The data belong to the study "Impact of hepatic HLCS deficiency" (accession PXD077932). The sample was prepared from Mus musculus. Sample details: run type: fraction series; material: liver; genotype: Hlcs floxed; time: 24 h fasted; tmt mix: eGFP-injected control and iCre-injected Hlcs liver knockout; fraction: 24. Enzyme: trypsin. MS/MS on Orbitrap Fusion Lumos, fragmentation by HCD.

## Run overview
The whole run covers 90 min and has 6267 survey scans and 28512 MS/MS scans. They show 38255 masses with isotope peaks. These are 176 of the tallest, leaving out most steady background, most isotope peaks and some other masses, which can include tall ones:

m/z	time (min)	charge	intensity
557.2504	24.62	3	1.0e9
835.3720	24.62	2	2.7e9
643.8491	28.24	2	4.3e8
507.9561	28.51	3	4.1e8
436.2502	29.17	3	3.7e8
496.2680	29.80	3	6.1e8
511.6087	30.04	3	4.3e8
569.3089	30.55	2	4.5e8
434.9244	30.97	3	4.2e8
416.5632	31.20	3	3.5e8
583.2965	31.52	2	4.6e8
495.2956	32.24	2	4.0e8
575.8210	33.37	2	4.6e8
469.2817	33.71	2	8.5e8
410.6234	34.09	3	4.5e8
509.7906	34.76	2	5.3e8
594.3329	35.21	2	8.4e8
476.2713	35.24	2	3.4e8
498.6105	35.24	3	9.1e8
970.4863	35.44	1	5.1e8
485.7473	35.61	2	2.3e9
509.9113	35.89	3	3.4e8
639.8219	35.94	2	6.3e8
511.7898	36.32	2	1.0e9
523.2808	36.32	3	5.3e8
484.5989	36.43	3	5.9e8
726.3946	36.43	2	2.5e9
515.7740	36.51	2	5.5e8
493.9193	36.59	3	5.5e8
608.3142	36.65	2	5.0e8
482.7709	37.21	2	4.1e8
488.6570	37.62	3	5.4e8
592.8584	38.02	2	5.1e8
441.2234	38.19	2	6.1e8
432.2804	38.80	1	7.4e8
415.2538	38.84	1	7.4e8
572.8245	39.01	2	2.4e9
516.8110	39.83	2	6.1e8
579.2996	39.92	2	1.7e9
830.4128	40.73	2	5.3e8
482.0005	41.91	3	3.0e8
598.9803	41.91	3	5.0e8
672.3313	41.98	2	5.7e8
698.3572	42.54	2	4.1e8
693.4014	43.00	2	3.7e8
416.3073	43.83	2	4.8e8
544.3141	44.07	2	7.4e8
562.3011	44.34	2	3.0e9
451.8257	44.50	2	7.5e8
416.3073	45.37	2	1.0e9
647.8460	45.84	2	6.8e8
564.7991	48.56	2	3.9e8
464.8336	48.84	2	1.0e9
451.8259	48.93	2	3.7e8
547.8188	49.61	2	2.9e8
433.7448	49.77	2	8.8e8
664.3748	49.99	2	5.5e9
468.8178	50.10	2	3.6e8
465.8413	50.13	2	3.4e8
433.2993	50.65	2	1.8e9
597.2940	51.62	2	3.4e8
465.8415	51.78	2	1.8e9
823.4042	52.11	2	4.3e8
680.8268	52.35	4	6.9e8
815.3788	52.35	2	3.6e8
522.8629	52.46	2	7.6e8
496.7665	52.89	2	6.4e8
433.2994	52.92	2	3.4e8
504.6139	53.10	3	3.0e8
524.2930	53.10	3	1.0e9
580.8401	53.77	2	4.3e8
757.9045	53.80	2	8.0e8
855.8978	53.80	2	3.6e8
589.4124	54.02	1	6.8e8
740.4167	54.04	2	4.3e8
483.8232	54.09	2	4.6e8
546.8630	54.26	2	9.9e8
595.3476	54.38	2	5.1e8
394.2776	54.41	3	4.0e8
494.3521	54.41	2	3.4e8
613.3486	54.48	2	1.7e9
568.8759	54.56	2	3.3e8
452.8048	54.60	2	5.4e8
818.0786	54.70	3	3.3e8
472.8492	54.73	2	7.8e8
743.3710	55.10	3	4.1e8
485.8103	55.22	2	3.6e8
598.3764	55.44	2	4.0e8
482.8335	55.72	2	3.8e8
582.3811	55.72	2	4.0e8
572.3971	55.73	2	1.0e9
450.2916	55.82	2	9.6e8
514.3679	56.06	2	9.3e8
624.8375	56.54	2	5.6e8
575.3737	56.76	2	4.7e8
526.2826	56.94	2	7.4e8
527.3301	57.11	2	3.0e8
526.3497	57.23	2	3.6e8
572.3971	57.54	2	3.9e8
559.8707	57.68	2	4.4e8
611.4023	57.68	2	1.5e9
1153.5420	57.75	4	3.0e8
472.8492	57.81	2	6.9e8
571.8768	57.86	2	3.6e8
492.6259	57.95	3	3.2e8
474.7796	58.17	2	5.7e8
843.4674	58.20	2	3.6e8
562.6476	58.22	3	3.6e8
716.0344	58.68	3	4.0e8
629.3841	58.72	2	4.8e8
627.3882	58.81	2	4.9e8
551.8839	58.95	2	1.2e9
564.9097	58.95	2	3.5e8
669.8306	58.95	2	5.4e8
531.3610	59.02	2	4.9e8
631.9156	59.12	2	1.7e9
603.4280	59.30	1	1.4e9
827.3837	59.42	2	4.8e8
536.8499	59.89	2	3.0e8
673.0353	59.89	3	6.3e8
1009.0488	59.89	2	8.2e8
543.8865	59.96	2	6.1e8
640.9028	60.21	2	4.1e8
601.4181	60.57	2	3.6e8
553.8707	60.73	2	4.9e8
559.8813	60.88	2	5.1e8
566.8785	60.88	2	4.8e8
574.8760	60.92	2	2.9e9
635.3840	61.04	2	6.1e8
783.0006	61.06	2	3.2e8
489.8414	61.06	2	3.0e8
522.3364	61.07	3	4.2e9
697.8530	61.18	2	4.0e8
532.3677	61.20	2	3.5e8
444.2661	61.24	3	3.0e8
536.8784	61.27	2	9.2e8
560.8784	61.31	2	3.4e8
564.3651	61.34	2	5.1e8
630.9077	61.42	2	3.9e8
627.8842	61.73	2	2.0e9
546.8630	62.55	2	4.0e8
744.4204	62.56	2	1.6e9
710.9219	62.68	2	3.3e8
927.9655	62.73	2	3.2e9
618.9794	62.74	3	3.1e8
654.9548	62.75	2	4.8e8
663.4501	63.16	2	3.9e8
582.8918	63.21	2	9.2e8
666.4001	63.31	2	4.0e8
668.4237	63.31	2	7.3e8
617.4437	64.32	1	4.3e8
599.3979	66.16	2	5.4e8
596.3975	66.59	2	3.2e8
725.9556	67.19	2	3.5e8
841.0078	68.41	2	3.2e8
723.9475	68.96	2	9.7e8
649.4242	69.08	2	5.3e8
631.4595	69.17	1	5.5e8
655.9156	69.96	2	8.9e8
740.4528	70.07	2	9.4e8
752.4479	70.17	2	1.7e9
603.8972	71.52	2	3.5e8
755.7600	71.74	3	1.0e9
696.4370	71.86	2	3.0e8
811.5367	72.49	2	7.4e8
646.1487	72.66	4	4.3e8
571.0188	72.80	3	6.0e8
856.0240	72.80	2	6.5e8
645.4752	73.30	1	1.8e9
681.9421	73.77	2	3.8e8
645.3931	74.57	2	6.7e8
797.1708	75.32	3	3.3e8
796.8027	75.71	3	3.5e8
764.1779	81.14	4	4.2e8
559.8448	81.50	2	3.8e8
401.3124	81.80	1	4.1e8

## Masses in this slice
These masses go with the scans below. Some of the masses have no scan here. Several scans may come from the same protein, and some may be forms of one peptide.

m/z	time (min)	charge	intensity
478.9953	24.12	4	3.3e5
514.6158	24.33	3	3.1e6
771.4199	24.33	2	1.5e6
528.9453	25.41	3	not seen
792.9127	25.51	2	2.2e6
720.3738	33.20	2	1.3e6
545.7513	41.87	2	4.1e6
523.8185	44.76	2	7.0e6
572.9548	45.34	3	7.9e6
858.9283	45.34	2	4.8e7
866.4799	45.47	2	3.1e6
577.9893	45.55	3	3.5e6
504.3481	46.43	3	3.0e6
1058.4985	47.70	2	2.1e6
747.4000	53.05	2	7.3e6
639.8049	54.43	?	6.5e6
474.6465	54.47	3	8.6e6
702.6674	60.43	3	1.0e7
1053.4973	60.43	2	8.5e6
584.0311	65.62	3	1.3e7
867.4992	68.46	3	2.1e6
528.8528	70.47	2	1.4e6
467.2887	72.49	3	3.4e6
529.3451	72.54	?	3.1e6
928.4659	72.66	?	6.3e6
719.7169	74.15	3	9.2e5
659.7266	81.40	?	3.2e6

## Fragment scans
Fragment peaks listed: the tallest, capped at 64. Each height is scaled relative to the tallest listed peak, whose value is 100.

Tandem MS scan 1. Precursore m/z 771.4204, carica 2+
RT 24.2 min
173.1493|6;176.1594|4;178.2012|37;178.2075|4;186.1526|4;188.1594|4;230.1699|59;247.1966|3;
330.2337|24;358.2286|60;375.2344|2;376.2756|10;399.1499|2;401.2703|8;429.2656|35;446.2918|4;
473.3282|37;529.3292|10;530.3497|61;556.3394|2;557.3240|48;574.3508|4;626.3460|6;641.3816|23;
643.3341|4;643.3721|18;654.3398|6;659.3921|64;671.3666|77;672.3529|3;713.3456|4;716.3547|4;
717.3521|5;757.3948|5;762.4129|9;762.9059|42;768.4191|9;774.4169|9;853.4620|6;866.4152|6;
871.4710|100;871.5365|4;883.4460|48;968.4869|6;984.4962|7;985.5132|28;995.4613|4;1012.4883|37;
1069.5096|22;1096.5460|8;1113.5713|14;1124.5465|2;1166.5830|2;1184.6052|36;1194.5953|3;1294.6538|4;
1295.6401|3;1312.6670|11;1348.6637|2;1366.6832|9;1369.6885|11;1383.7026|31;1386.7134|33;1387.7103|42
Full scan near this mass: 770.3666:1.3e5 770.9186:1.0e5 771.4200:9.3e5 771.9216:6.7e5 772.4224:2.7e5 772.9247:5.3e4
Likeliest peptide: (tmt)-QAQNPDEGPK(tmt)
Match confidence: very high
Peak identities:
mz,ion
376.2756,y_1
473.3282,y_2
530.3497,y_3
659.3921,y_4
774.4169,y_5
871.4710,y_6
985.5132,y_7
1113.5713,y_8
1184.6052,y_9
358.2286,b_1
429.2656,b_2
557.3240,b_3
671.3666,b_4
768.4191,b_5
883.4460,b_6
1012.4883,b_7
1069.5096,b_8
641.3816,y_4-H2O
757.3948,y_5-NH3
853.4620,y_6-H2O
968.4869,y_7-NH3
1096.5460,y_8-NH3
654.3398,b_4-NH3
866.4152,b_6-NH3
995.4613,b_7-NH3
330.2337,a_1
401.2703,a_2
529.3292,a_3
643.3721,a_4
984.4962,a_7
762.4129,precursor-H2O^2+
762.9059,precursor-NH3^2+
399.1499,internal PDEG
230.1699,whole tag

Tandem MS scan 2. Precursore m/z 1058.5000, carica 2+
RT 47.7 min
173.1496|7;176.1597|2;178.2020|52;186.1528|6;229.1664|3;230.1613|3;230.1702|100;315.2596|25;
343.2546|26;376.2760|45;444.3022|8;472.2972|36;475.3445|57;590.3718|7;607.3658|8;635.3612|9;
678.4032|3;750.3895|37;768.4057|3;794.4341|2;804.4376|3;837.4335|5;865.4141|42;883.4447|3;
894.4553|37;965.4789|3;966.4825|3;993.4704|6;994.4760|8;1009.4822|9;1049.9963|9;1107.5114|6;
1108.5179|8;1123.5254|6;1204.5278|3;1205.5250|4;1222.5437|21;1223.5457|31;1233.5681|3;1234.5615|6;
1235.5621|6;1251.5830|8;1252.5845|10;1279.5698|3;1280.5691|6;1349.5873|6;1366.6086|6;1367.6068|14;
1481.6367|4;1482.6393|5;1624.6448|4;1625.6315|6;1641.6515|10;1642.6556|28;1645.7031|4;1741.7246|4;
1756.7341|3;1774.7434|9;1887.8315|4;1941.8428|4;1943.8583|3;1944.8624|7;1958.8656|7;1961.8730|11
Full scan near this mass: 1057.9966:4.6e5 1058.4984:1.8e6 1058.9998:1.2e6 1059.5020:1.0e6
Likeliest peptide: (tmt)-IEYDDQNDGSC(cam)DVK(tmt)
Match confidence: very high
Peak identities:
mz,ion
376.2760,y_1
475.3445,y_2
590.3718,y_3
837.4335,y_5
894.4553,y_6
1009.4822,y_7
1123.5254,y_8
1251.5830,y_9
1481.6367,y_11
343.2546,b_1
472.2972,b_2
635.3612,b_3
750.3895,b_4
865.4141,b_5
993.4704,b_6
1107.5114,b_7
1222.5437,b_8
1279.5698,b_9
1366.6086,b_10
1641.6515,b_12
1233.5681,y_9-H2O
1234.5615,y_9-NH3
1204.5278,b_8-H2O
1205.5250,b_8-NH3
315.2596,a_1
444.3022,a_2
607.3658,a_3
965.4789,a_6
230.1702,whole tag
966.4825,a_6 isotope
1108.5179,b_7 isotope
1223.5457,b_8 isotope
1235.5621,y_9-NH3 isotope
1252.5845,y_9 isotope
1482.6393,y_11 isotope

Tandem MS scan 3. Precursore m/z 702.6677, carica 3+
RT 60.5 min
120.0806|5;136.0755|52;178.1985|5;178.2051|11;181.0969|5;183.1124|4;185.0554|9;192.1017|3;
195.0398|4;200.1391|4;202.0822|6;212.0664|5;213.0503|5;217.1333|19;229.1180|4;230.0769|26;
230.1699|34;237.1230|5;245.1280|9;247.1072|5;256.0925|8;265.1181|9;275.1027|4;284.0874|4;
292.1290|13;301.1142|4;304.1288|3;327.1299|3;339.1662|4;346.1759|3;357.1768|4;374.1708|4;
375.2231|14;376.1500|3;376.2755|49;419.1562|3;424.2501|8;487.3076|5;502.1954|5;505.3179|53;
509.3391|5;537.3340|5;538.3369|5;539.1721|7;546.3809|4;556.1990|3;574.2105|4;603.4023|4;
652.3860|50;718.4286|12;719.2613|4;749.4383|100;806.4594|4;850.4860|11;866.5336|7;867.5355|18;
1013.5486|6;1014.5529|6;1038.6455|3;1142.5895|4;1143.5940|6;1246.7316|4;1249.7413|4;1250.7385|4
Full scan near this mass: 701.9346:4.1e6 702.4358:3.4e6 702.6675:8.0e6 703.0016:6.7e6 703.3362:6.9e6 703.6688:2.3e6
Likeliest peptide: DNADGTYQVEYTPFEK(tmt)
Match confidence: very high
Peak identities:
mz,ion
376.2755,y_1
505.3179,y_2
652.3860,y_3
749.4383,y_4
375.2231,y_4^2+
850.4860,y_5
1013.5486,y_6
1142.5895,y_7
230.0769,b_2
301.1142,b_3
574.2105,b_6
487.3076,y_2-H2O
212.0664,b_2-H2O
213.0503,b_2-NH3
284.0874,b_3-NH3
556.1990,b_6-H2O
719.2613,b_7-H2O
202.0822,a_2
217.1333,internal PF-CO
229.1180,internal VE
237.1230,internal TY-CO
245.1280,internal PF
247.1072,internal TY-H2O
265.1181,internal TY
292.1290,internal YQ
339.1662,internal QVE-H2O
346.1759,internal TPF
357.1768,internal QVE
374.1708,internal PFE
120.0806,Imm-F
136.0755,Imm-Y
230.1699,whole tag
1014.5529,y_6 isotope

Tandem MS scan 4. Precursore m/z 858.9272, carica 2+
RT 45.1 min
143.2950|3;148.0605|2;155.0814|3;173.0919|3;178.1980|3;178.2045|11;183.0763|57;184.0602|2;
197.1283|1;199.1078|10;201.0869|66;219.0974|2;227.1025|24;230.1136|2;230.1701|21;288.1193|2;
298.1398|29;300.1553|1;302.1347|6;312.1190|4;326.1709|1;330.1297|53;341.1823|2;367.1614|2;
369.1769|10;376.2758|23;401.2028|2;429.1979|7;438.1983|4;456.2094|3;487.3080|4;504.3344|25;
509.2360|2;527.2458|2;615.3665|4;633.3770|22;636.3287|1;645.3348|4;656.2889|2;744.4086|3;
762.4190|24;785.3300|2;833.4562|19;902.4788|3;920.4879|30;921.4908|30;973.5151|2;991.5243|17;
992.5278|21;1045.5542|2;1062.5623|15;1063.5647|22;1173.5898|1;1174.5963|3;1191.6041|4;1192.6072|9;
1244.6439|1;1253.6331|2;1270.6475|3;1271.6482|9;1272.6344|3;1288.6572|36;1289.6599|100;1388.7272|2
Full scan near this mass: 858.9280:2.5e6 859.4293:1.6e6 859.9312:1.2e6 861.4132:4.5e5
Likeliest peptide: (ac)-SAEVPEAASAEEQK(tmt)
Match confidence: very high
Peak identities:
mz,ion
376.2758,y_1
504.3344,y_2
633.3770,y_3
762.4190,y_4
833.4562,y_5
920.4879,y_6
991.5243,y_7
1062.5623,y_8
1191.6041,y_9
1288.6572,y_10
201.0869,b_2
330.1297,b_3
429.1979,b_4
487.3080,y_2-NH3
615.3665,y_3-H2O
744.4086,y_4-H2O
902.4788,y_6-H2O
973.5151,y_7-H2O
1173.5898,y_9-H2O
1270.6475,y_10-H2O
183.0763,b_2-H2O
312.1190,b_3-H2O
173.0919,a_2
302.1347,a_3
401.2028,a_4
197.1283,internal VP
199.1078,internal PE-CO
227.1025,internal PE
230.1136,internal AAS
288.1193,internal SAE
298.1398,internal PEA
300.1553,internal AEV
326.1709,internal EVP
369.1769,internal PEAA
456.2094,internal PEAAS
527.2458,internal PEAASA
230.1701,whole tag
921.4908,y_6 isotope
992.5278,y_7 isotope

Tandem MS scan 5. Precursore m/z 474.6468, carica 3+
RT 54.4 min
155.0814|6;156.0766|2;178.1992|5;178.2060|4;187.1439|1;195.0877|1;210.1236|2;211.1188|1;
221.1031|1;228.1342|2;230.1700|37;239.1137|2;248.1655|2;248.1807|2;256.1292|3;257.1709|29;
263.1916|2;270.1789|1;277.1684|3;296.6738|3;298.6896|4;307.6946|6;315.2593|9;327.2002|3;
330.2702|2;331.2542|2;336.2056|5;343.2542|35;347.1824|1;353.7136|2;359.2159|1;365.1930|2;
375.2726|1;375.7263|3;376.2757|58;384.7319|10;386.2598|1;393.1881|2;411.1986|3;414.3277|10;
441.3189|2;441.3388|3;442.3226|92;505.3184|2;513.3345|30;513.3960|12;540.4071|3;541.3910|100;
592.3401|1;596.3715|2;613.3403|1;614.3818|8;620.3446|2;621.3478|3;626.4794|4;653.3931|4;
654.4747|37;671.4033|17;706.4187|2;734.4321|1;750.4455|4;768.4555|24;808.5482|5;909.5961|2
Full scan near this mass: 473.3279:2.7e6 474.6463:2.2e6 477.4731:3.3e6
Likeliest peptide: (tmt)-LVVLPGTHK(tmt)
Match confidence: very high
Peak identities:
mz,ion
376.2757,y_1
513.3345,y_2
257.1709,y_2^2+
614.3818,y_3
307.6946,y_3^2+
671.4033,y_4
336.2056,y_4^2+
768.4555,y_5
384.7319,y_5^2+
343.2542,b_1
442.3226,b_2
541.3910,b_3
654.4747,b_4
808.5482,b_6
909.5961,b_7
596.3715,y_3-H2O
298.6896,y_3-H2O^2+
653.3931,y_4-H2O
327.2002,y_4-H2O^2+
750.4455,y_5-H2O
375.7263,y_5-H2O^2+
315.2593,a_1
414.3277,a_2
513.3960,a_3
626.4794,a_4
155.0814,internal PG
211.1188,internal TH-CO
221.1031,internal TH-H2O
239.1137,internal TH
256.1292,internal PGT
393.1881,internal PGTH
230.1700,whole tag

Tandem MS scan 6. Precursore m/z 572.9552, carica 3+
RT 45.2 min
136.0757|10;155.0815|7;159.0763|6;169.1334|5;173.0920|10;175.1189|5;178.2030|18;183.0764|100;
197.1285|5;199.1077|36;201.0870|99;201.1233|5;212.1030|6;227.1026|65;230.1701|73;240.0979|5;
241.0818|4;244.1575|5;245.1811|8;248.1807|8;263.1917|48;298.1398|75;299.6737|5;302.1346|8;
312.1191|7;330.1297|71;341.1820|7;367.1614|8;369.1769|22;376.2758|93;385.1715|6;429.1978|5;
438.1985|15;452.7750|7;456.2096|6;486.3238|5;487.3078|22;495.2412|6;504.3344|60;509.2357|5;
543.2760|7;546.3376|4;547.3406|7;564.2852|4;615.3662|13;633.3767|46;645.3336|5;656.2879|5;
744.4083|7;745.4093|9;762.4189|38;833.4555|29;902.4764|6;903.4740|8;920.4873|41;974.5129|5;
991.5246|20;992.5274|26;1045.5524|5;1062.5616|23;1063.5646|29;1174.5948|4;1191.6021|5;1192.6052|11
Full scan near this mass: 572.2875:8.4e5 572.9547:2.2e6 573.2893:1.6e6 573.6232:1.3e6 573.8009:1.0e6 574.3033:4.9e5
Same neutral mass as scan 4, at another charge and at about the same time. Recurring here: that scan's y_2, y_3, y_4, y_5, y_6, y_7, y_8 and y_9.
Likeliest peptide: (ac)-SAEVPEAASAEEQK(tmt)
Match confidence: very high
Peak identities:
mz,ion
376.2758,y_1
504.3344,y_2
633.3767,y_3
762.4189,y_4
833.4555,y_5
920.4873,y_6
991.5246,y_7
1062.5616,y_8
1191.6021,y_9
201.0870,b_2
330.1297,b_3
429.1978,b_4
486.3238,y_2-H2O
487.3078,y_2-NH3
244.1575,y_2-NH3^2+
615.3662,y_3-H2O
744.4083,y_4-H2O
902.4764,y_6-H2O
183.0764,b_2-H2O
312.1191,b_3-H2O
173.0920,a_2
302.1346,a_3
159.0763,internal AS
169.1334,internal VP-CO
197.1285,internal VP
199.1077,internal PE-CO
227.1026,internal PE
298.1398,internal PEA
369.1769,internal PEAA
456.2096,internal PEAAS
230.1701,whole tag
1063.5646,y_8 isotope

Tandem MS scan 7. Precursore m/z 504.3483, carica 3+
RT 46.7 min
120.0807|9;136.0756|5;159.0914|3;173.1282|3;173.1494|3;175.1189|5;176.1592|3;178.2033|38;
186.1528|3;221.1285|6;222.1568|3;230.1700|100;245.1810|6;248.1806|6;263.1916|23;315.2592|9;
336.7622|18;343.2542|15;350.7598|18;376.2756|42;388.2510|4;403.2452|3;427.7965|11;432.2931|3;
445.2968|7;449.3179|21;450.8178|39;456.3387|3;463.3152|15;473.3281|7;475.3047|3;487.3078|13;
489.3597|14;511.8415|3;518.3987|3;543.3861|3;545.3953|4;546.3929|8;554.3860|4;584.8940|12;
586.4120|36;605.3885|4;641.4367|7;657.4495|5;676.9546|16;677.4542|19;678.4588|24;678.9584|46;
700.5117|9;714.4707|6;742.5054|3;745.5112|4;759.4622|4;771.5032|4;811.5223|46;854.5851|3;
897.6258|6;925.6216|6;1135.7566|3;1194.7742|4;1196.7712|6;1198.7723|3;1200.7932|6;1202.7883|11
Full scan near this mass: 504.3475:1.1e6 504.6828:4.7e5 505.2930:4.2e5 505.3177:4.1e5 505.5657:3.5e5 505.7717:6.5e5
Likeliest peptide: (tmt)-LK(tmt)PGAPLK(tmt)
Match confidence: very high
Peak identities:
mz,ion
376.2756,y_1
489.3597,y_2
245.1810,y_2^2+
586.4120,y_3
657.4495,y_4
714.4707,y_5
811.5223,y_6
584.8940,y_7^2+
343.2542,b_1
700.5117,b_2
350.7598,b_2^2+
854.5851,b_4
427.7965,b_4^2+
925.6216,b_5
463.3152,b_5^2+
511.8415,b_6^2+
1135.7566,b_7
315.2592,a_1
897.6258,a_5
230.1700,whole tag

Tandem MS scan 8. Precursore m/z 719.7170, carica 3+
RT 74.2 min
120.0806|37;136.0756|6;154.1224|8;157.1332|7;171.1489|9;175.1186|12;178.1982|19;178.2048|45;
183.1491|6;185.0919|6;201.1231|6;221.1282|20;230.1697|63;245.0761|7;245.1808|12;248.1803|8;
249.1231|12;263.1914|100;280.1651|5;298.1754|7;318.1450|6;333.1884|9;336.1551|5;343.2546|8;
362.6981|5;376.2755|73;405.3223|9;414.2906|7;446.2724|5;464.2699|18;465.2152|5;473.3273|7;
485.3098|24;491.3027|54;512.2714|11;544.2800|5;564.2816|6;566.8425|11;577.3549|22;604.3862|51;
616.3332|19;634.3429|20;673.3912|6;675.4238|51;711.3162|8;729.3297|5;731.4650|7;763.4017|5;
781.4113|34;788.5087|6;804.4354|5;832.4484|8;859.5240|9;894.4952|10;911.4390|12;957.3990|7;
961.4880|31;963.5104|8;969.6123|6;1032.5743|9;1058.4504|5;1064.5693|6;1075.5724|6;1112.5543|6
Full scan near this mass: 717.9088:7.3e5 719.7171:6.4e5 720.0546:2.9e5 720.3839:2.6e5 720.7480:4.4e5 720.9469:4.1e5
Likeliest peptide: TFSFVM(ox)PSLVDEIALDK(tmt)
Match confidence: very high
Peak identities:
mz,ion
376.2755,y_1
491.3027,y_2
604.3862,y_3
675.4238,y_4
788.5087,y_5
1032.5743,y_7
249.1231,b_2
336.1551,b_3
729.3297,b_6
318.1450,b_3-H2O
465.2152,b_4-H2O
564.2816,b_5-H2O
711.3162,b_6-H2O
221.1282,a_2
280.1651,internal PSL-H2O
298.1754,internal PSL
512.2714,internal PSLVD
120.0806,Imm-F
230.1697,whole tag

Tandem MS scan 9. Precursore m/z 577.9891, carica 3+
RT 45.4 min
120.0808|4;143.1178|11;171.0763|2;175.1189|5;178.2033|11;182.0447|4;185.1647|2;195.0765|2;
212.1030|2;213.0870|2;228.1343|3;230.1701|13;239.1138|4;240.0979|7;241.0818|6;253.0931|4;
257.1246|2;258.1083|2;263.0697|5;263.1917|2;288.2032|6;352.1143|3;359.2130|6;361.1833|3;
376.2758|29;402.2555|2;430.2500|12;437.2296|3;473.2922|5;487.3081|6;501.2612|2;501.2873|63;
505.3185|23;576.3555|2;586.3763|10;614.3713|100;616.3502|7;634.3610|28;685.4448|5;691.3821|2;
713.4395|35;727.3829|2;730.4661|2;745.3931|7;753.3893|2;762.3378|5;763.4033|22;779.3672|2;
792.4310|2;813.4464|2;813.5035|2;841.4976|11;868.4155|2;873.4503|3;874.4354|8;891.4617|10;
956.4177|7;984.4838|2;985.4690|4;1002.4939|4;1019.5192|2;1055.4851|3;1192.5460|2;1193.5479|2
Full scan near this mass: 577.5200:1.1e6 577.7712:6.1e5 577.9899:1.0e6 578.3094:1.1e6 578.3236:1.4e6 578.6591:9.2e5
Likeliest peptide: (tmt)-EAALVQQEEEK(tmt)
Match confidence: very high
Peak identities:
mz,ion
376.2758,y_1
505.3185,y_2
634.3610,y_3
763.4033,y_4
891.4617,y_5
1019.5192,y_6
359.2130,b_1
430.2500,b_2
501.2873,b_3
614.3713,b_4
713.4395,b_5
841.4976,b_6
487.3081,y_2-H2O
616.3502,y_3-H2O
745.3931,y_4-H2O
873.4503,y_5-H2O
874.4354,y_5-NH3
437.2296,y_5-H2O^2+
1002.4939,y_6-NH3
501.2612,y_6-H2O^2+
402.2555,a_2
473.2922,a_3
586.3763,a_4
685.4448,a_5
813.5035,a_6
228.1343,internal VQ
240.0979,internal QE-H2O
257.1246,internal QQ
258.1083,internal QE
230.1701,whole tag

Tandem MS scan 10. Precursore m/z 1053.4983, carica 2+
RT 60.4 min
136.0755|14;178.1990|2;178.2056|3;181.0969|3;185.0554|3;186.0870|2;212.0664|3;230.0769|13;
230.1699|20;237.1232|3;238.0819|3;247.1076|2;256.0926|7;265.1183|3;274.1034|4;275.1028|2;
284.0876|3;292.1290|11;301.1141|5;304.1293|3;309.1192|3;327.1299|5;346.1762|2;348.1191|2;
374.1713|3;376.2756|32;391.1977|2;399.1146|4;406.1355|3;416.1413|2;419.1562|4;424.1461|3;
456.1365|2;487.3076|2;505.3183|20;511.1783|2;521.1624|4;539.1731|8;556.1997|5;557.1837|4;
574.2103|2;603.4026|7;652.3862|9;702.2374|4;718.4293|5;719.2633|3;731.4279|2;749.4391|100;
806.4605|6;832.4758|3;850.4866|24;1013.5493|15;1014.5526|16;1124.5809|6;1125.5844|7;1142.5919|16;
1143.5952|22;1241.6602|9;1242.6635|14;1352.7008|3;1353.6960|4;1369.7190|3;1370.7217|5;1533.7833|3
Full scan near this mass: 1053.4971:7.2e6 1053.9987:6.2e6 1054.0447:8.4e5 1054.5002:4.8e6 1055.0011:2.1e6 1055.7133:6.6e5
Same neutral mass as scan 3, at another charge and at about the same time. Shared peaks include that scan's b_6, y_1, y_2, y_3, y_4, y_5, y_6 and y_7.
Likeliest peptide: DNADGTYQVEYTPFEK(tmt)
Match confidence: very high
Peak identities:
mz,ion
376.2756,y_1
505.3183,y_2
652.3862,y_3
749.4391,y_4
850.4866,y_5
1013.5493,y_6
1142.5919,y_7
1241.6602,y_8
1369.7190,y_9
230.0769,b_2
301.1141,b_3
416.1413,b_4
574.2103,b_6
487.3076,y_2-H2O
731.4279,y_4-H2O
832.4758,y_5-H2O
1124.5809,y_7-H2O
1352.7008,y_9-NH3
212.0664,b_2-H2O
284.0876,b_3-NH3
399.1146,b_4-NH3
456.1365,b_5-NH3
556.1997,b_6-H2O
557.1837,b_6-NH3
719.2633,b_7-H2O
186.0870,internal NA
237.1232,internal TY-CO
247.1076,internal TY-H2O
256.0926,internal DGT-H2O
265.1183,internal TY
274.1034,internal DGT
292.1290,internal YQ
346.1762,internal TPF
374.1713,internal PFE
391.1977,internal YQV
136.0755,Imm-Y
230.1699,whole tag
1014.5526,y_6 isotope
1125.5844,y_7-H2O isotope
1143.5952,y_7 isotope
1353.6960,y_9-NH3 isotope

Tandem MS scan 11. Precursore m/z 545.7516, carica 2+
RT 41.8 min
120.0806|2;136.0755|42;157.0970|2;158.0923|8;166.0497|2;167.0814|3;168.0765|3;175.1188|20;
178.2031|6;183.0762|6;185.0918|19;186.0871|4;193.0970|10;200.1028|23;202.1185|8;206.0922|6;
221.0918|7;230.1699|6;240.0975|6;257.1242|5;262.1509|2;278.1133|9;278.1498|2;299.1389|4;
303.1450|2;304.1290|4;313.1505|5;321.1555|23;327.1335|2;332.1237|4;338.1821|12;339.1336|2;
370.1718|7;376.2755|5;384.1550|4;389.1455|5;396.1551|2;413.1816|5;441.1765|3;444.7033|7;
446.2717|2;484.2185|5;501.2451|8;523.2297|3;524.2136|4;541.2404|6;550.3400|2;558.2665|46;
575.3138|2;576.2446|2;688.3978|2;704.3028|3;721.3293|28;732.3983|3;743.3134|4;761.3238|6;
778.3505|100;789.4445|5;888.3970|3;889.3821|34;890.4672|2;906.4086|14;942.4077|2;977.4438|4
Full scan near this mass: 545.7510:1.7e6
Likeliest peptide: (ac)-AAQGYGYYR
Match confidence: very high
Peak identities:
mz,ion
175.1188,y_1
338.1821,y_2
501.2451,y_3
558.2665,y_4
721.3293,y_5
778.3505,y_6
906.4086,y_7
977.4438,y_8
185.0918,b_2
313.1505,b_3
370.1718,b_4
158.0923,y_1-NH3
321.1555,y_2-NH3
484.2185,y_3-NH3
541.2404,y_4-NH3
704.3028,y_5-NH3
761.3238,y_6-NH3
889.3821,y_7-NH3
167.0814,b_2-H2O
157.0970,a_2
186.0871,internal QG
193.0970,internal GY-CO
200.1028,internal AQ
221.0918,internal GY
257.1242,internal AQG
278.1133,internal GYG
299.1389,internal YY-CO
327.1335,internal YY
384.1550,internal YGY
441.1765,internal GYGY
136.0755,Imm-Y

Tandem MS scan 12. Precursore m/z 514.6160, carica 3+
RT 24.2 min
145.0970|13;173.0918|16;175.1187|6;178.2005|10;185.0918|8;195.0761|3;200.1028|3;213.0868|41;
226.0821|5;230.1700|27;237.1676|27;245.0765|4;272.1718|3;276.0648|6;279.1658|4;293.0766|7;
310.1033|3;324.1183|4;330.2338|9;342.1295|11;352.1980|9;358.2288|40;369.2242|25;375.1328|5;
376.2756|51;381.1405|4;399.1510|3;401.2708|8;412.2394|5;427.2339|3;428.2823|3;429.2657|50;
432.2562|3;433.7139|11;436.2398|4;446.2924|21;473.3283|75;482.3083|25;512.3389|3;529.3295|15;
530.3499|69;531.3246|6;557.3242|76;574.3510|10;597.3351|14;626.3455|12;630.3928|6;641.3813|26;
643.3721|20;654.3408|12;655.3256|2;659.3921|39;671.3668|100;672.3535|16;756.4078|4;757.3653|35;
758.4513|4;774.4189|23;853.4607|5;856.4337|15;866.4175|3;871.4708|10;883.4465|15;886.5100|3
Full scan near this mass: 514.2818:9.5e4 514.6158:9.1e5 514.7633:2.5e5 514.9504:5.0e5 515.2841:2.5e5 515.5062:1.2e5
Same neutral mass as scan 1, at another charge and at about the same time. The peaks in common include scan 1's b_4, b_6, y_1, y_2, y_3, y_4, y_5 and y_6.
Likeliest peptide: (tmt)-QAQNPDEGPK(tmt)
Match confidence: very high
Peak identities:
mz,ion
376.2756,y_1
473.3283,y_2
237.1676,y_2^2+
530.3499,y_3
659.3921,y_4
774.4189,y_5
871.4708,y_6
436.2398,y_6^2+
358.2288,b_1
429.2657,b_2
557.3242,b_3
671.3668,b_4
883.4465,b_6
512.3389,y_3-H2O
641.3813,y_4-H2O
756.4078,y_5-H2O
853.4607,y_6-H2O
427.2339,y_6-H2O^2+
412.2394,b_2-NH3
654.3408,b_4-NH3
866.4175,b_6-NH3
330.2338,a_1
401.2708,a_2
529.3295,a_3
643.3721,a_4
185.0918,internal PD-CO
200.1028,internal AQ
213.0868,internal PD
245.0765,internal DE
324.1183,internal PDE-H2O
342.1295,internal PDE
399.1510,internal PDEG
230.1700,whole tag

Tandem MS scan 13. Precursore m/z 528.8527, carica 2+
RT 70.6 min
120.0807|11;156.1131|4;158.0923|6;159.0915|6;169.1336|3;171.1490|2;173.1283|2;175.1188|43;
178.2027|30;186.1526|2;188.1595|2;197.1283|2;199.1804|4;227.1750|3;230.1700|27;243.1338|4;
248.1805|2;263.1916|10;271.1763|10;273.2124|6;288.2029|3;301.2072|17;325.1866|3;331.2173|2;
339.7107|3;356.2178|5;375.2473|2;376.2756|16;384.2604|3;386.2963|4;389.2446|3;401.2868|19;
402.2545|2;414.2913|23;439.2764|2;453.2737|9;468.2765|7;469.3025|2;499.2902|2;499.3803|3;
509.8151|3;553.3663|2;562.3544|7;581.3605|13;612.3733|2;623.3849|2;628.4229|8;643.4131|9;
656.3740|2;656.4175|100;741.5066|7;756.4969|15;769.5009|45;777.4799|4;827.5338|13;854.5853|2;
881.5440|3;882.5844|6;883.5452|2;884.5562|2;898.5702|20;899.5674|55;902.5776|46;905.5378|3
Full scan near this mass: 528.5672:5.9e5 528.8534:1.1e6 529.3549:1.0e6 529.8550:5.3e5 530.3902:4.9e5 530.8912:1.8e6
Likeliest peptide: (tmt)-ALLELLR
Match confidence: high
Peak identities:
mz,ion
175.1188,y_1
288.2029,y_2
401.2868,y_3
643.4131,y_5
756.4969,y_6
301.2072,b_1
414.2913,b_2
656.4175,b_4
769.5009,b_5
882.5844,b_6
158.0923,y_1-NH3
271.1763,y_2-NH3
384.2604,y_3-NH3
273.2124,a_1
386.2963,a_2
499.3803,a_3
628.4229,a_4
741.5066,a_5
854.5853,a_6
199.1804,internal LL-CO
227.1750,internal LL
243.1338,internal LE
356.2178,internal LLE
469.3025,internal LLEL
230.1700,whole tag

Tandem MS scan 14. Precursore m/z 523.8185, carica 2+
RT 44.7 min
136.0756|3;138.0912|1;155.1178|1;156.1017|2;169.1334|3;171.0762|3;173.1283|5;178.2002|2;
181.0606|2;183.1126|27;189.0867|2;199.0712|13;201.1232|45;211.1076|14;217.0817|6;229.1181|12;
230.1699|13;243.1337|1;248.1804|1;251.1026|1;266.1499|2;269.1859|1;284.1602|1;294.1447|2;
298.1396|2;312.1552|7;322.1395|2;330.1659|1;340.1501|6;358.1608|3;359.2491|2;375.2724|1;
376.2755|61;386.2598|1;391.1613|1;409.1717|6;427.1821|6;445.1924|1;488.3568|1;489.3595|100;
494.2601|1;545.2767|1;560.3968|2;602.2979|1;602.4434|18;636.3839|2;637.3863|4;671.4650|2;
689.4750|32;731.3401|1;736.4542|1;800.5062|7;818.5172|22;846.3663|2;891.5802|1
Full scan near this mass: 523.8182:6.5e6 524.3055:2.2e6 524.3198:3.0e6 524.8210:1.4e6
Likeliest peptide: EVESILK(tmt)
Match confidence: low
Lower-ranked matches: EVESLIK(tmt) (low)
Leucine and isoleucine cannot be told apart here.
Peak identities (top candidate):
mz,ion
376.2755,y_1
489.3595,y_2
602.4434,y_3
689.4750,y_4
818.5172,y_5
229.1181,b_2
358.1608,b_3
445.1924,b_4
359.2491,y_1-NH3
671.4650,y_4-H2O
800.5062,y_5-H2O
211.1076,b_2-H2O
340.1501,b_3-H2O
427.1821,b_4-H2O
201.1232,a_2
330.1659,a_3
189.0867,internal ES-CO
199.0712,internal ES-H2O
217.0817,internal ES
230.1699,whole tag

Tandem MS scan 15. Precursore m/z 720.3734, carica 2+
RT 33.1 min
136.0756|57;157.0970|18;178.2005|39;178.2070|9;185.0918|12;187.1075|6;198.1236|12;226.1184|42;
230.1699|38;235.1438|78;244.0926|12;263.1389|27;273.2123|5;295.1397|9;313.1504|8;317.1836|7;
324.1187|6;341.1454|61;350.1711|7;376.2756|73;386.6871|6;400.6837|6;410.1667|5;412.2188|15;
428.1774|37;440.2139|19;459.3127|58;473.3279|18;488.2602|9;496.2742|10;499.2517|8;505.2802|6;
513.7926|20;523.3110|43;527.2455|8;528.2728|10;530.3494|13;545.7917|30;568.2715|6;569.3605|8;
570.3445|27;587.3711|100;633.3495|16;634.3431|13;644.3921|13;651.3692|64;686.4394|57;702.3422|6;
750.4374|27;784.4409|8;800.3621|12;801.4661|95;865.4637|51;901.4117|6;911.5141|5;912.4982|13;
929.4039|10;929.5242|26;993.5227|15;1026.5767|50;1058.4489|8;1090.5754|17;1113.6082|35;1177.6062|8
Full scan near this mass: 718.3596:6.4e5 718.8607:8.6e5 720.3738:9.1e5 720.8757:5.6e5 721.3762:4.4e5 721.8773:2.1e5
Likeliest peptide: YVSPQDVQM(ox)K(tmt)
Match confidence: very high
Peak identities:
mz,ion
376.2756,y_1
523.3110,y_2
651.3692,y_3
750.4374,y_4
865.4637,y_5
993.5227,y_6
1090.5754,y_7
545.7917,y_7^2+
1177.6062,y_8
263.1389,b_2
350.1711,b_3
459.3127,y_2-CH4SO
587.3711,y_3-CH4SO
634.3431,y_3-NH3
686.4394,y_4-CH4SO
801.4661,y_5-CH4SO
929.5242,y_6-CH4SO
488.2602,y_6-H2O^2+
1026.5767,y_7-CH4SO
513.7926,y_7-CH4SO^2+
1113.6082,y_8-CH4SO
235.1438,a_2
295.1397,internal SPQ-H2O
313.1504,internal SPQ
341.1454,internal PQD
412.2188,internal VSPQ
428.1774,internal SPQD
440.2139,internal PQDV
568.2715,internal PQDVQ
136.0756,Imm-Y
230.1699,whole tag

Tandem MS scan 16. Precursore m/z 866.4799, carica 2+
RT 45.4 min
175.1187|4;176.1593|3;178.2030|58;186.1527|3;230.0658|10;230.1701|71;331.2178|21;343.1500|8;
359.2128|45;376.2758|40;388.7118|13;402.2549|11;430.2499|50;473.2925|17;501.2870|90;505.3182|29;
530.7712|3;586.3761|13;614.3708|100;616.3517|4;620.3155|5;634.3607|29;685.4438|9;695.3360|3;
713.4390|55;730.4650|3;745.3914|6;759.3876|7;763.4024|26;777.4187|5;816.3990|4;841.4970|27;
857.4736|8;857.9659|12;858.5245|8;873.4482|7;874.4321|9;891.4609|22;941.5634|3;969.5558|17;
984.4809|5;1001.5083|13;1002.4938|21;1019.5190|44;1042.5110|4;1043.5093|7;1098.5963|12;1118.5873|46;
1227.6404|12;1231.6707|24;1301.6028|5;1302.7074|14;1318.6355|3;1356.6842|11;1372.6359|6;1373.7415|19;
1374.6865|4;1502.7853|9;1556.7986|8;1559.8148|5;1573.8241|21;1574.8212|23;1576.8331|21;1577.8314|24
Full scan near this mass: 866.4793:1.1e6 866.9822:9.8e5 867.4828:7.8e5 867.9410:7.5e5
The same neutral mass as scan 9, at another charge and at about the same time. The peaks in common include scan 9's b_5, b_6, y_1, y_2, y_3, y_4, y_5 and y_6.
Likeliest peptide: (tmt)-EAALVQQEEEK(tmt)
Match confidence: very high
Peak identities:
mz,ion
376.2758,y_1
505.3182,y_2
634.3607,y_3
763.4024,y_4
891.4609,y_5
1019.5190,y_6
1118.5873,y_7
1231.6707,y_8
1302.7074,y_9
1373.7415,y_10
359.2128,b_1
430.2499,b_2
501.2870,b_3
614.3708,b_4
713.4390,b_5
841.4970,b_6
969.5558,b_7
1098.5963,b_8
1227.6404,b_9
1356.6842,b_10
616.3517,y_3-H2O
745.3914,y_4-H2O
873.4482,y_5-H2O
874.4321,y_5-NH3
1001.5083,y_6-H2O
1002.4938,y_6-NH3
331.2178,a_1
402.2549,a_2
473.2925,a_3
586.3761,a_4
685.4438,a_5
941.5634,a_7
857.4736,precursor-H2O^2+
857.9659,precursor-NH3^2+
230.1701,whole tag

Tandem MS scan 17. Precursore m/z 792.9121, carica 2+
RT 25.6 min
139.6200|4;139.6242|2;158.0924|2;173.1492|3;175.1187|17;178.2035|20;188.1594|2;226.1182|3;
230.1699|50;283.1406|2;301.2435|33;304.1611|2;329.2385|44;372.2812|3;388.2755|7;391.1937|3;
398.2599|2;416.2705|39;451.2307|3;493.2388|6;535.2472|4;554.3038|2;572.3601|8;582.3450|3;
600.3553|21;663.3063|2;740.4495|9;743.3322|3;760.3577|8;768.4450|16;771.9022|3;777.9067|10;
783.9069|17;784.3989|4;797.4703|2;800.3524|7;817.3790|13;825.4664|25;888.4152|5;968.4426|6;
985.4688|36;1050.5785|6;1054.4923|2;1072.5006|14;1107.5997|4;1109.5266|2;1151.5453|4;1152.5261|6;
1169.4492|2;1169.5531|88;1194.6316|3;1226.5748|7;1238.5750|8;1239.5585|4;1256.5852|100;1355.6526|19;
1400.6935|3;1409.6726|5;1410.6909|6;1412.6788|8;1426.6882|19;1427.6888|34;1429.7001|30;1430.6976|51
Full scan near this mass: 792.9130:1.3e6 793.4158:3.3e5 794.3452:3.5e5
Likeliest peptide: (tmt)-VSPSPAGPQGSSER
Match confidence: very high
Peak identities:
mz,ion
175.1187,y_1
304.1611,y_2
391.1937,y_3
535.2472,y_5
663.3063,y_6
760.3577,y_7
817.3790,y_8
888.4152,y_9
985.4688,y_10
493.2388,y_10^2+
1072.5006,y_11
1169.5531,y_12
1256.5852,y_13
329.2385,b_1
416.2705,b_2
600.3553,b_4
768.4450,b_6
825.4664,b_7
1050.5785,b_9
1107.5997,b_10
1194.6316,b_11
158.0924,y_1-NH3
743.3322,y_7-NH3
800.3524,y_8-NH3
968.4426,y_10-NH3
1054.4923,y_11-H2O
1151.5453,y_12-H2O
1152.5261,y_12-NH3
1238.5750,y_13-H2O
1239.5585,y_13-NH3
398.2599,b_2-H2O
582.3450,b_4-H2O
301.2435,a_1
388.2755,a_2
572.3601,a_4
740.4495,a_6
797.4703,a_7
783.9069,precursor-H2O^2+
784.3989,precursor-NH3^2+
226.1182,internal PQ
283.1406,internal GPQ
451.2307,internal PAGPQ
230.1699,whole tag

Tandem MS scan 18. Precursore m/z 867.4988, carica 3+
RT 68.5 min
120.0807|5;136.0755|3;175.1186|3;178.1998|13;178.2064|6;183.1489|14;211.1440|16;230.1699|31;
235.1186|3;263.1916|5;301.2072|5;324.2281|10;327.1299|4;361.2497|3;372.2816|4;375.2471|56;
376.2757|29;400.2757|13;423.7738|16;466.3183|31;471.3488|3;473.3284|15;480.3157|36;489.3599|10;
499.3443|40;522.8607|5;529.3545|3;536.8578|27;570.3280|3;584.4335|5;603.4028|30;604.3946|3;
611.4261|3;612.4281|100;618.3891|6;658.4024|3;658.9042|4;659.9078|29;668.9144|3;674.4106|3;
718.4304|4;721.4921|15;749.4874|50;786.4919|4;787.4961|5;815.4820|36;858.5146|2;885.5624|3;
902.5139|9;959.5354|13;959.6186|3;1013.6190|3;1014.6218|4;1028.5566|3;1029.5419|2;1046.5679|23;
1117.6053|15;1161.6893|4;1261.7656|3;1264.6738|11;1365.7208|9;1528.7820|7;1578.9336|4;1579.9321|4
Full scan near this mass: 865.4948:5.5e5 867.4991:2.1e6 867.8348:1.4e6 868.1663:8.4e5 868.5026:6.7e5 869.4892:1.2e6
Likeliest peptide: (tmt)-AVVLHPLLYTFASGSPDNIK(tmt)
Match confidence: very high
Peak identities:
mz,ion
376.2757,y_1
489.3599,y_2
603.4028,y_3
718.4304,y_4
815.4820,y_5
902.5139,y_6
959.5354,y_7
1046.5679,y_8
1117.6053,y_9
1264.6738,y_10
1365.7208,y_11
1528.7820,y_12
301.2072,b_1
400.2757,b_2
499.3443,b_3
612.4281,b_4
749.4874,b_5
375.2471,b_5^2+
423.7738,b_6^2+
959.6186,b_7
480.3157,b_7^2+
536.8578,b_8^2+
618.3891,b_9^2+
668.9144,b_10^2+
1028.5566,y_8-H2O
1029.5419,y_8-NH3
659.9078,b_10-H2O^2+
372.2816,a_2
471.3488,a_3
584.4335,a_4
721.4921,a_5
183.1489,internal PL-CO
211.1440,internal PL
235.1186,internal HP
324.2281,internal PLL
327.1299,internal PDN
120.0807,Imm-F
136.0755,Imm-Y
230.1699,whole tag

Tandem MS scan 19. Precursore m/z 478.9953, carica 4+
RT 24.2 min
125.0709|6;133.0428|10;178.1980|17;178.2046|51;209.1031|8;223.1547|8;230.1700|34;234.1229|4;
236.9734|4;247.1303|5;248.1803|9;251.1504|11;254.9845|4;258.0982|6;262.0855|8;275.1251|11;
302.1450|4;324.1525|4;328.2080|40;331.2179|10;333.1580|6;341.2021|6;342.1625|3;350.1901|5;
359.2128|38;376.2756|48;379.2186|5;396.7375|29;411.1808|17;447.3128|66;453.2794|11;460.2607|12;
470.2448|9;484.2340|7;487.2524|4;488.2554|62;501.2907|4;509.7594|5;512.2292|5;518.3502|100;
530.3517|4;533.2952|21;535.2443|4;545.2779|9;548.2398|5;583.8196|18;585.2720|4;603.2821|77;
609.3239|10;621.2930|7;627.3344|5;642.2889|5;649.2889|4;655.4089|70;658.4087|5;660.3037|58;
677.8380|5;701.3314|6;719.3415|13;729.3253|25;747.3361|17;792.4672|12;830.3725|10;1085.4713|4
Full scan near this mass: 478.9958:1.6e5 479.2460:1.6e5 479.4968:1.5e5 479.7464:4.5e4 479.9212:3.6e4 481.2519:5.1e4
Likeliest peptide: (tmt)-EEDGSTC(cam)LHHAAK(tmt)
Match confidence: very high
Peak identities:
mz,ion
376.2756,y_1
447.3128,y_2
518.3502,y_3
655.4089,y_4
328.2080,y_4^2+
792.4672,y_5
396.7375,y_5^2+
453.2794,y_6^2+
533.2952,y_7^2+
583.8196,y_8^2+
627.3344,y_9^2+
359.2128,b_1
488.2554,b_2
603.2821,b_3
660.3037,b_4
747.3361,b_5
470.2448,b_2-H2O
585.2720,b_3-H2O
642.2889,b_4-H2O
729.3253,b_5-H2O
830.3725,b_6-H2O
331.2179,a_1
460.2607,a_2
719.3415,a_5
209.1031,internal HA
223.1547,internal LH-CO
247.1303,internal HH-CO
251.1504,internal LH
262.0855,internal TC(cam)
275.1251,internal HH
411.1808,internal C(cam)LH
512.2292,internal TC(cam)LH
548.2398,internal C(cam)LHH
133.0428,Imm-C(cam)
230.1700,whole tag

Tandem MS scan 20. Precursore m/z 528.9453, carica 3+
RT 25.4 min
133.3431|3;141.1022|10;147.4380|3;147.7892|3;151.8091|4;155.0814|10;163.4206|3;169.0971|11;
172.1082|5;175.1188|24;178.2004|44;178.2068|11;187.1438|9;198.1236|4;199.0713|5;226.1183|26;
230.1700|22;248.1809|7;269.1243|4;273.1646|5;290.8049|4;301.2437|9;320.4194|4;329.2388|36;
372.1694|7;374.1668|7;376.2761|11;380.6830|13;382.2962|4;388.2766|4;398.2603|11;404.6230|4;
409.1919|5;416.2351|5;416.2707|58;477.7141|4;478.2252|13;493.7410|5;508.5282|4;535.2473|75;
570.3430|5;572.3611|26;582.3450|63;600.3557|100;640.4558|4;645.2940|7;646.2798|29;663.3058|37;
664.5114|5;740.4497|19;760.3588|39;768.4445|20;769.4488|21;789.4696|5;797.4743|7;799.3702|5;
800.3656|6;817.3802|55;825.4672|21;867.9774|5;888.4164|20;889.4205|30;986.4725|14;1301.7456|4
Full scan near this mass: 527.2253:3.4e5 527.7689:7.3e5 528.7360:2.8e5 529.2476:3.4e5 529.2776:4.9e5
The same neutral mass as scan 17, in a different charge state and at about the same time. Recurring here: scan 17's b_6, b_7, y_1, y_5, y_6, y_7, y_8 and y_9.
Likeliest peptide: (tmt)-VSPSPAGPQGSSER
Match confidence: very high
Peak identities:
mz,ion
175.1188,y_1
478.2252,y_4
535.2473,y_5
663.3058,y_6
760.3588,y_7
380.6830,y_7^2+
817.3802,y_8
409.1919,y_8^2+
888.4164,y_9
329.2388,b_1
416.2707,b_2
600.3557,b_4
768.4445,b_6
825.4672,b_7
374.1668,y_3-NH3
645.2940,y_6-H2O
646.2798,y_6-NH3
372.1694,y_7-NH3^2+
799.3702,y_8-H2O
398.2603,b_2-H2O
582.3450,b_4-H2O
301.2437,a_1
388.2766,a_2
572.3611,a_4
740.4497,a_6
797.4743,a_7
141.1022,internal PA-CO
155.0814,internal GP
169.0971,internal PA
198.1236,internal PQ-CO
226.1183,internal PQ
230.1700,whole tag

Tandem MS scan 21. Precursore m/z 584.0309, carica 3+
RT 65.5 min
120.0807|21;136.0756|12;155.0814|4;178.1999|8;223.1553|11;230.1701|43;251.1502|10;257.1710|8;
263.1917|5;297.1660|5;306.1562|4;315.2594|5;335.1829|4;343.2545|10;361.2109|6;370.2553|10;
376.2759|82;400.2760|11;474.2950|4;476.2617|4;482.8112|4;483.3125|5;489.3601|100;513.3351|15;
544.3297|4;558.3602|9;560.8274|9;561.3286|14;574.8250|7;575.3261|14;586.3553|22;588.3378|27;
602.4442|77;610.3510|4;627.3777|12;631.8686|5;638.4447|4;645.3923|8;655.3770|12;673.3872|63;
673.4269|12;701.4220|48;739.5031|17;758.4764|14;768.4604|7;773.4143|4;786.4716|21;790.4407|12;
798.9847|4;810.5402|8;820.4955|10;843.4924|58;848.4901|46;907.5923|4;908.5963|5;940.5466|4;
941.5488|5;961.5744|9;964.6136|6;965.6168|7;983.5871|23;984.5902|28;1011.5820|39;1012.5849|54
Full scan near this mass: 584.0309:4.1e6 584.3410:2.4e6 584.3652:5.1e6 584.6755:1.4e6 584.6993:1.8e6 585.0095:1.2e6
Likeliest peptide: (tmt)-LGWSIGPAHLIK(tmt)
Match confidence: very high
Peak identities:
mz,ion
376.2759,y_1
489.3601,y_2
602.4442,y_3
739.5031,y_4
370.2553,y_4^2+
810.5402,y_5
907.5923,y_6
964.6136,y_7
482.8112,y_7^2+
343.2545,b_1
400.2760,b_2
586.3553,b_3
673.3872,b_4
786.4716,b_5
843.4924,b_6
940.5466,b_7
1011.5820,b_8
574.8250,b_9^2+
474.2950,y_7-NH3^2+
655.3770,b_4-H2O
768.4604,b_5-H2O
315.2594,a_1
558.3602,a_3
645.3923,a_4
758.4764,a_5
983.5871,a_8
155.0814,internal GP
223.1553,internal HL-CO
251.1502,internal HL
306.1562,internal PAH
230.1701,whole tag
908.5963,y_6 isotope
965.6168,y_7 isotope
984.5902,a_8 isotope

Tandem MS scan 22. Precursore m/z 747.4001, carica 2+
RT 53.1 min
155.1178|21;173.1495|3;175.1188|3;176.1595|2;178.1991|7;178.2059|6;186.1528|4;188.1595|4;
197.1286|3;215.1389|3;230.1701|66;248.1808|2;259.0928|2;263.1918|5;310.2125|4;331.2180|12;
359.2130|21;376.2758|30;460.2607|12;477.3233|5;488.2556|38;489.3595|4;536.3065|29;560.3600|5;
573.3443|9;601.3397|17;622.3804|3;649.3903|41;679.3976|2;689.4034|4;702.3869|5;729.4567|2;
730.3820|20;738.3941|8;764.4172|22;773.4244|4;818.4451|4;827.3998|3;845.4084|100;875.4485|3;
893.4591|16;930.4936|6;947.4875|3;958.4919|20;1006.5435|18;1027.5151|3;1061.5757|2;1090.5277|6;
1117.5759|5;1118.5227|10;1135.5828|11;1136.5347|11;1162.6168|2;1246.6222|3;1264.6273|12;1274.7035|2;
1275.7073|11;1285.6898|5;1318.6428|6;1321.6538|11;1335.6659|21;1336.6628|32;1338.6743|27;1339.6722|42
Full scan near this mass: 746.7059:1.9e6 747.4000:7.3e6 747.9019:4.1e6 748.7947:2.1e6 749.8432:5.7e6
Likeliest peptide: (tmt)-EELEDIC(cam)K(tmt)
Match confidence: very high
Peak identities:
mz,ion
376.2758,y_1
536.3065,y_2
649.3903,y_3
764.4172,y_4
893.4591,y_5
1006.5435,y_6
1135.5828,y_7
359.2130,b_1
488.2556,b_2
601.3397,b_3
730.3820,b_4
845.4084,b_5
958.4919,b_6
1118.5227,b_7
875.4485,y_5-H2O
1117.5759,y_7-H2O
827.3998,b_5-H2O
331.2180,a_1
460.2607,a_2
573.3443,a_3
702.3869,a_4
930.4936,a_6
1090.5277,a_7
738.3941,precursor-H2O^2+
230.1701,whole tag

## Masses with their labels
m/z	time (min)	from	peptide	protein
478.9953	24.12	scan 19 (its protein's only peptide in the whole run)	(tmt)-EEDGSTC(cam)LHHAAK(tmt)	Ehmt2 (rests on one peptide)
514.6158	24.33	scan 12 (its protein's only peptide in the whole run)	(tmt)-QAQNPDEGPK(tmt)	Necap2 (rests on one peptide)
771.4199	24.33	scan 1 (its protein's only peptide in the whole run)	(tmt)-QAQNPDEGPK(tmt)	Necap2 (rests on one peptide)
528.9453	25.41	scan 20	(tmt)-VSPSPAGPQGSSER	Parp12
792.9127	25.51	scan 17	(tmt)-VSPSPAGPQGSSER	Parp12
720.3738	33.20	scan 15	YVSPQDVQM(ox)K(tmt)	Parp12
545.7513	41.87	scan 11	(ac)-AAQGYGYYR	Slc37a4
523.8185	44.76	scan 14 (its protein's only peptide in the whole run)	EVESILK(tmt) (I or L uncertain)	Bnip3 (rests on one peptide)
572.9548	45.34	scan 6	(ac)-SAEVPEAASAEEQK(tmt)	Arpp19
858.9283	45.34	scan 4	(ac)-SAEVPEAASAEEQK(tmt)	Arpp19
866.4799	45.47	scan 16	(tmt)-EAALVQQEEEK(tmt)	Sart3
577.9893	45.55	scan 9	(tmt)-EAALVQQEEEK(tmt)	Sart3
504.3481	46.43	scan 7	(tmt)-LK(tmt)PGAPLK(tmt)	Flnb
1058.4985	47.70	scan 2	(tmt)-IEYDDQNDGSC(cam)DVK(tmt)	Flnb
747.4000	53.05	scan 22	(tmt)-EELEDIC(cam)K(tmt)	Sart3
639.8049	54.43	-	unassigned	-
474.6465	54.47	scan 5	(tmt)-LVVLPGTHK(tmt)	Phyh
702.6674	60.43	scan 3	DNADGTYQVEYTPFEK(tmt)	Flnb
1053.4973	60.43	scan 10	DNADGTYQVEYTPFEK(tmt)	Flnb
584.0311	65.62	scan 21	(tmt)-LGWSIGPAHLIK(tmt)	Kyat3
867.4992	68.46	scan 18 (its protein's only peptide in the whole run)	(tmt)-AVVLHPLLYTFASGSPDNIK(tmt)	Plrg1 (rests on one peptide)
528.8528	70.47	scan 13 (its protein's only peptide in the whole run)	(tmt)-ALLELLR	Birc6 (or a close relative) (rests on one peptide)
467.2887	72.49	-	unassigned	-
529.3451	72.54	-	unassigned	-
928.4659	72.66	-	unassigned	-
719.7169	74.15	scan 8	TFSFVM(ox)PSLVDEIALDK(tmt)	Slc37a4
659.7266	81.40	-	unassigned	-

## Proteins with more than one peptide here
- Scans 2, 3, 7 and 10: 3 peptides of Filamin-B (Flnb, Q80X90). These scans cover residues 242-249, 594-607 and 1284-1299 of its 2602 residues.
- Scans 8 and 11: 2 peptides of Solute carrier family 37 (glucose-6-phosphate transporter), member 4 (Slc37a4, A0A1L1SUI3). These scans cover residues 2-10 and 30-46 of its 450 residues.
- Scans 9, 16 and 22: 2 peptides of Spliceosome associated factor 3, U4/U6 recycling protein (Sart3, Q9JLI8). These scans cover residues 588-598 and 815-822 of its 962 residues.
- Scans 15, 17 and 20: 2 peptides of Protein mono-ADP-ribosyltransferase PARP12 (Parp12, Q8BZ20). These scans cover residues 252-265 and 472-481 of its 711 residues.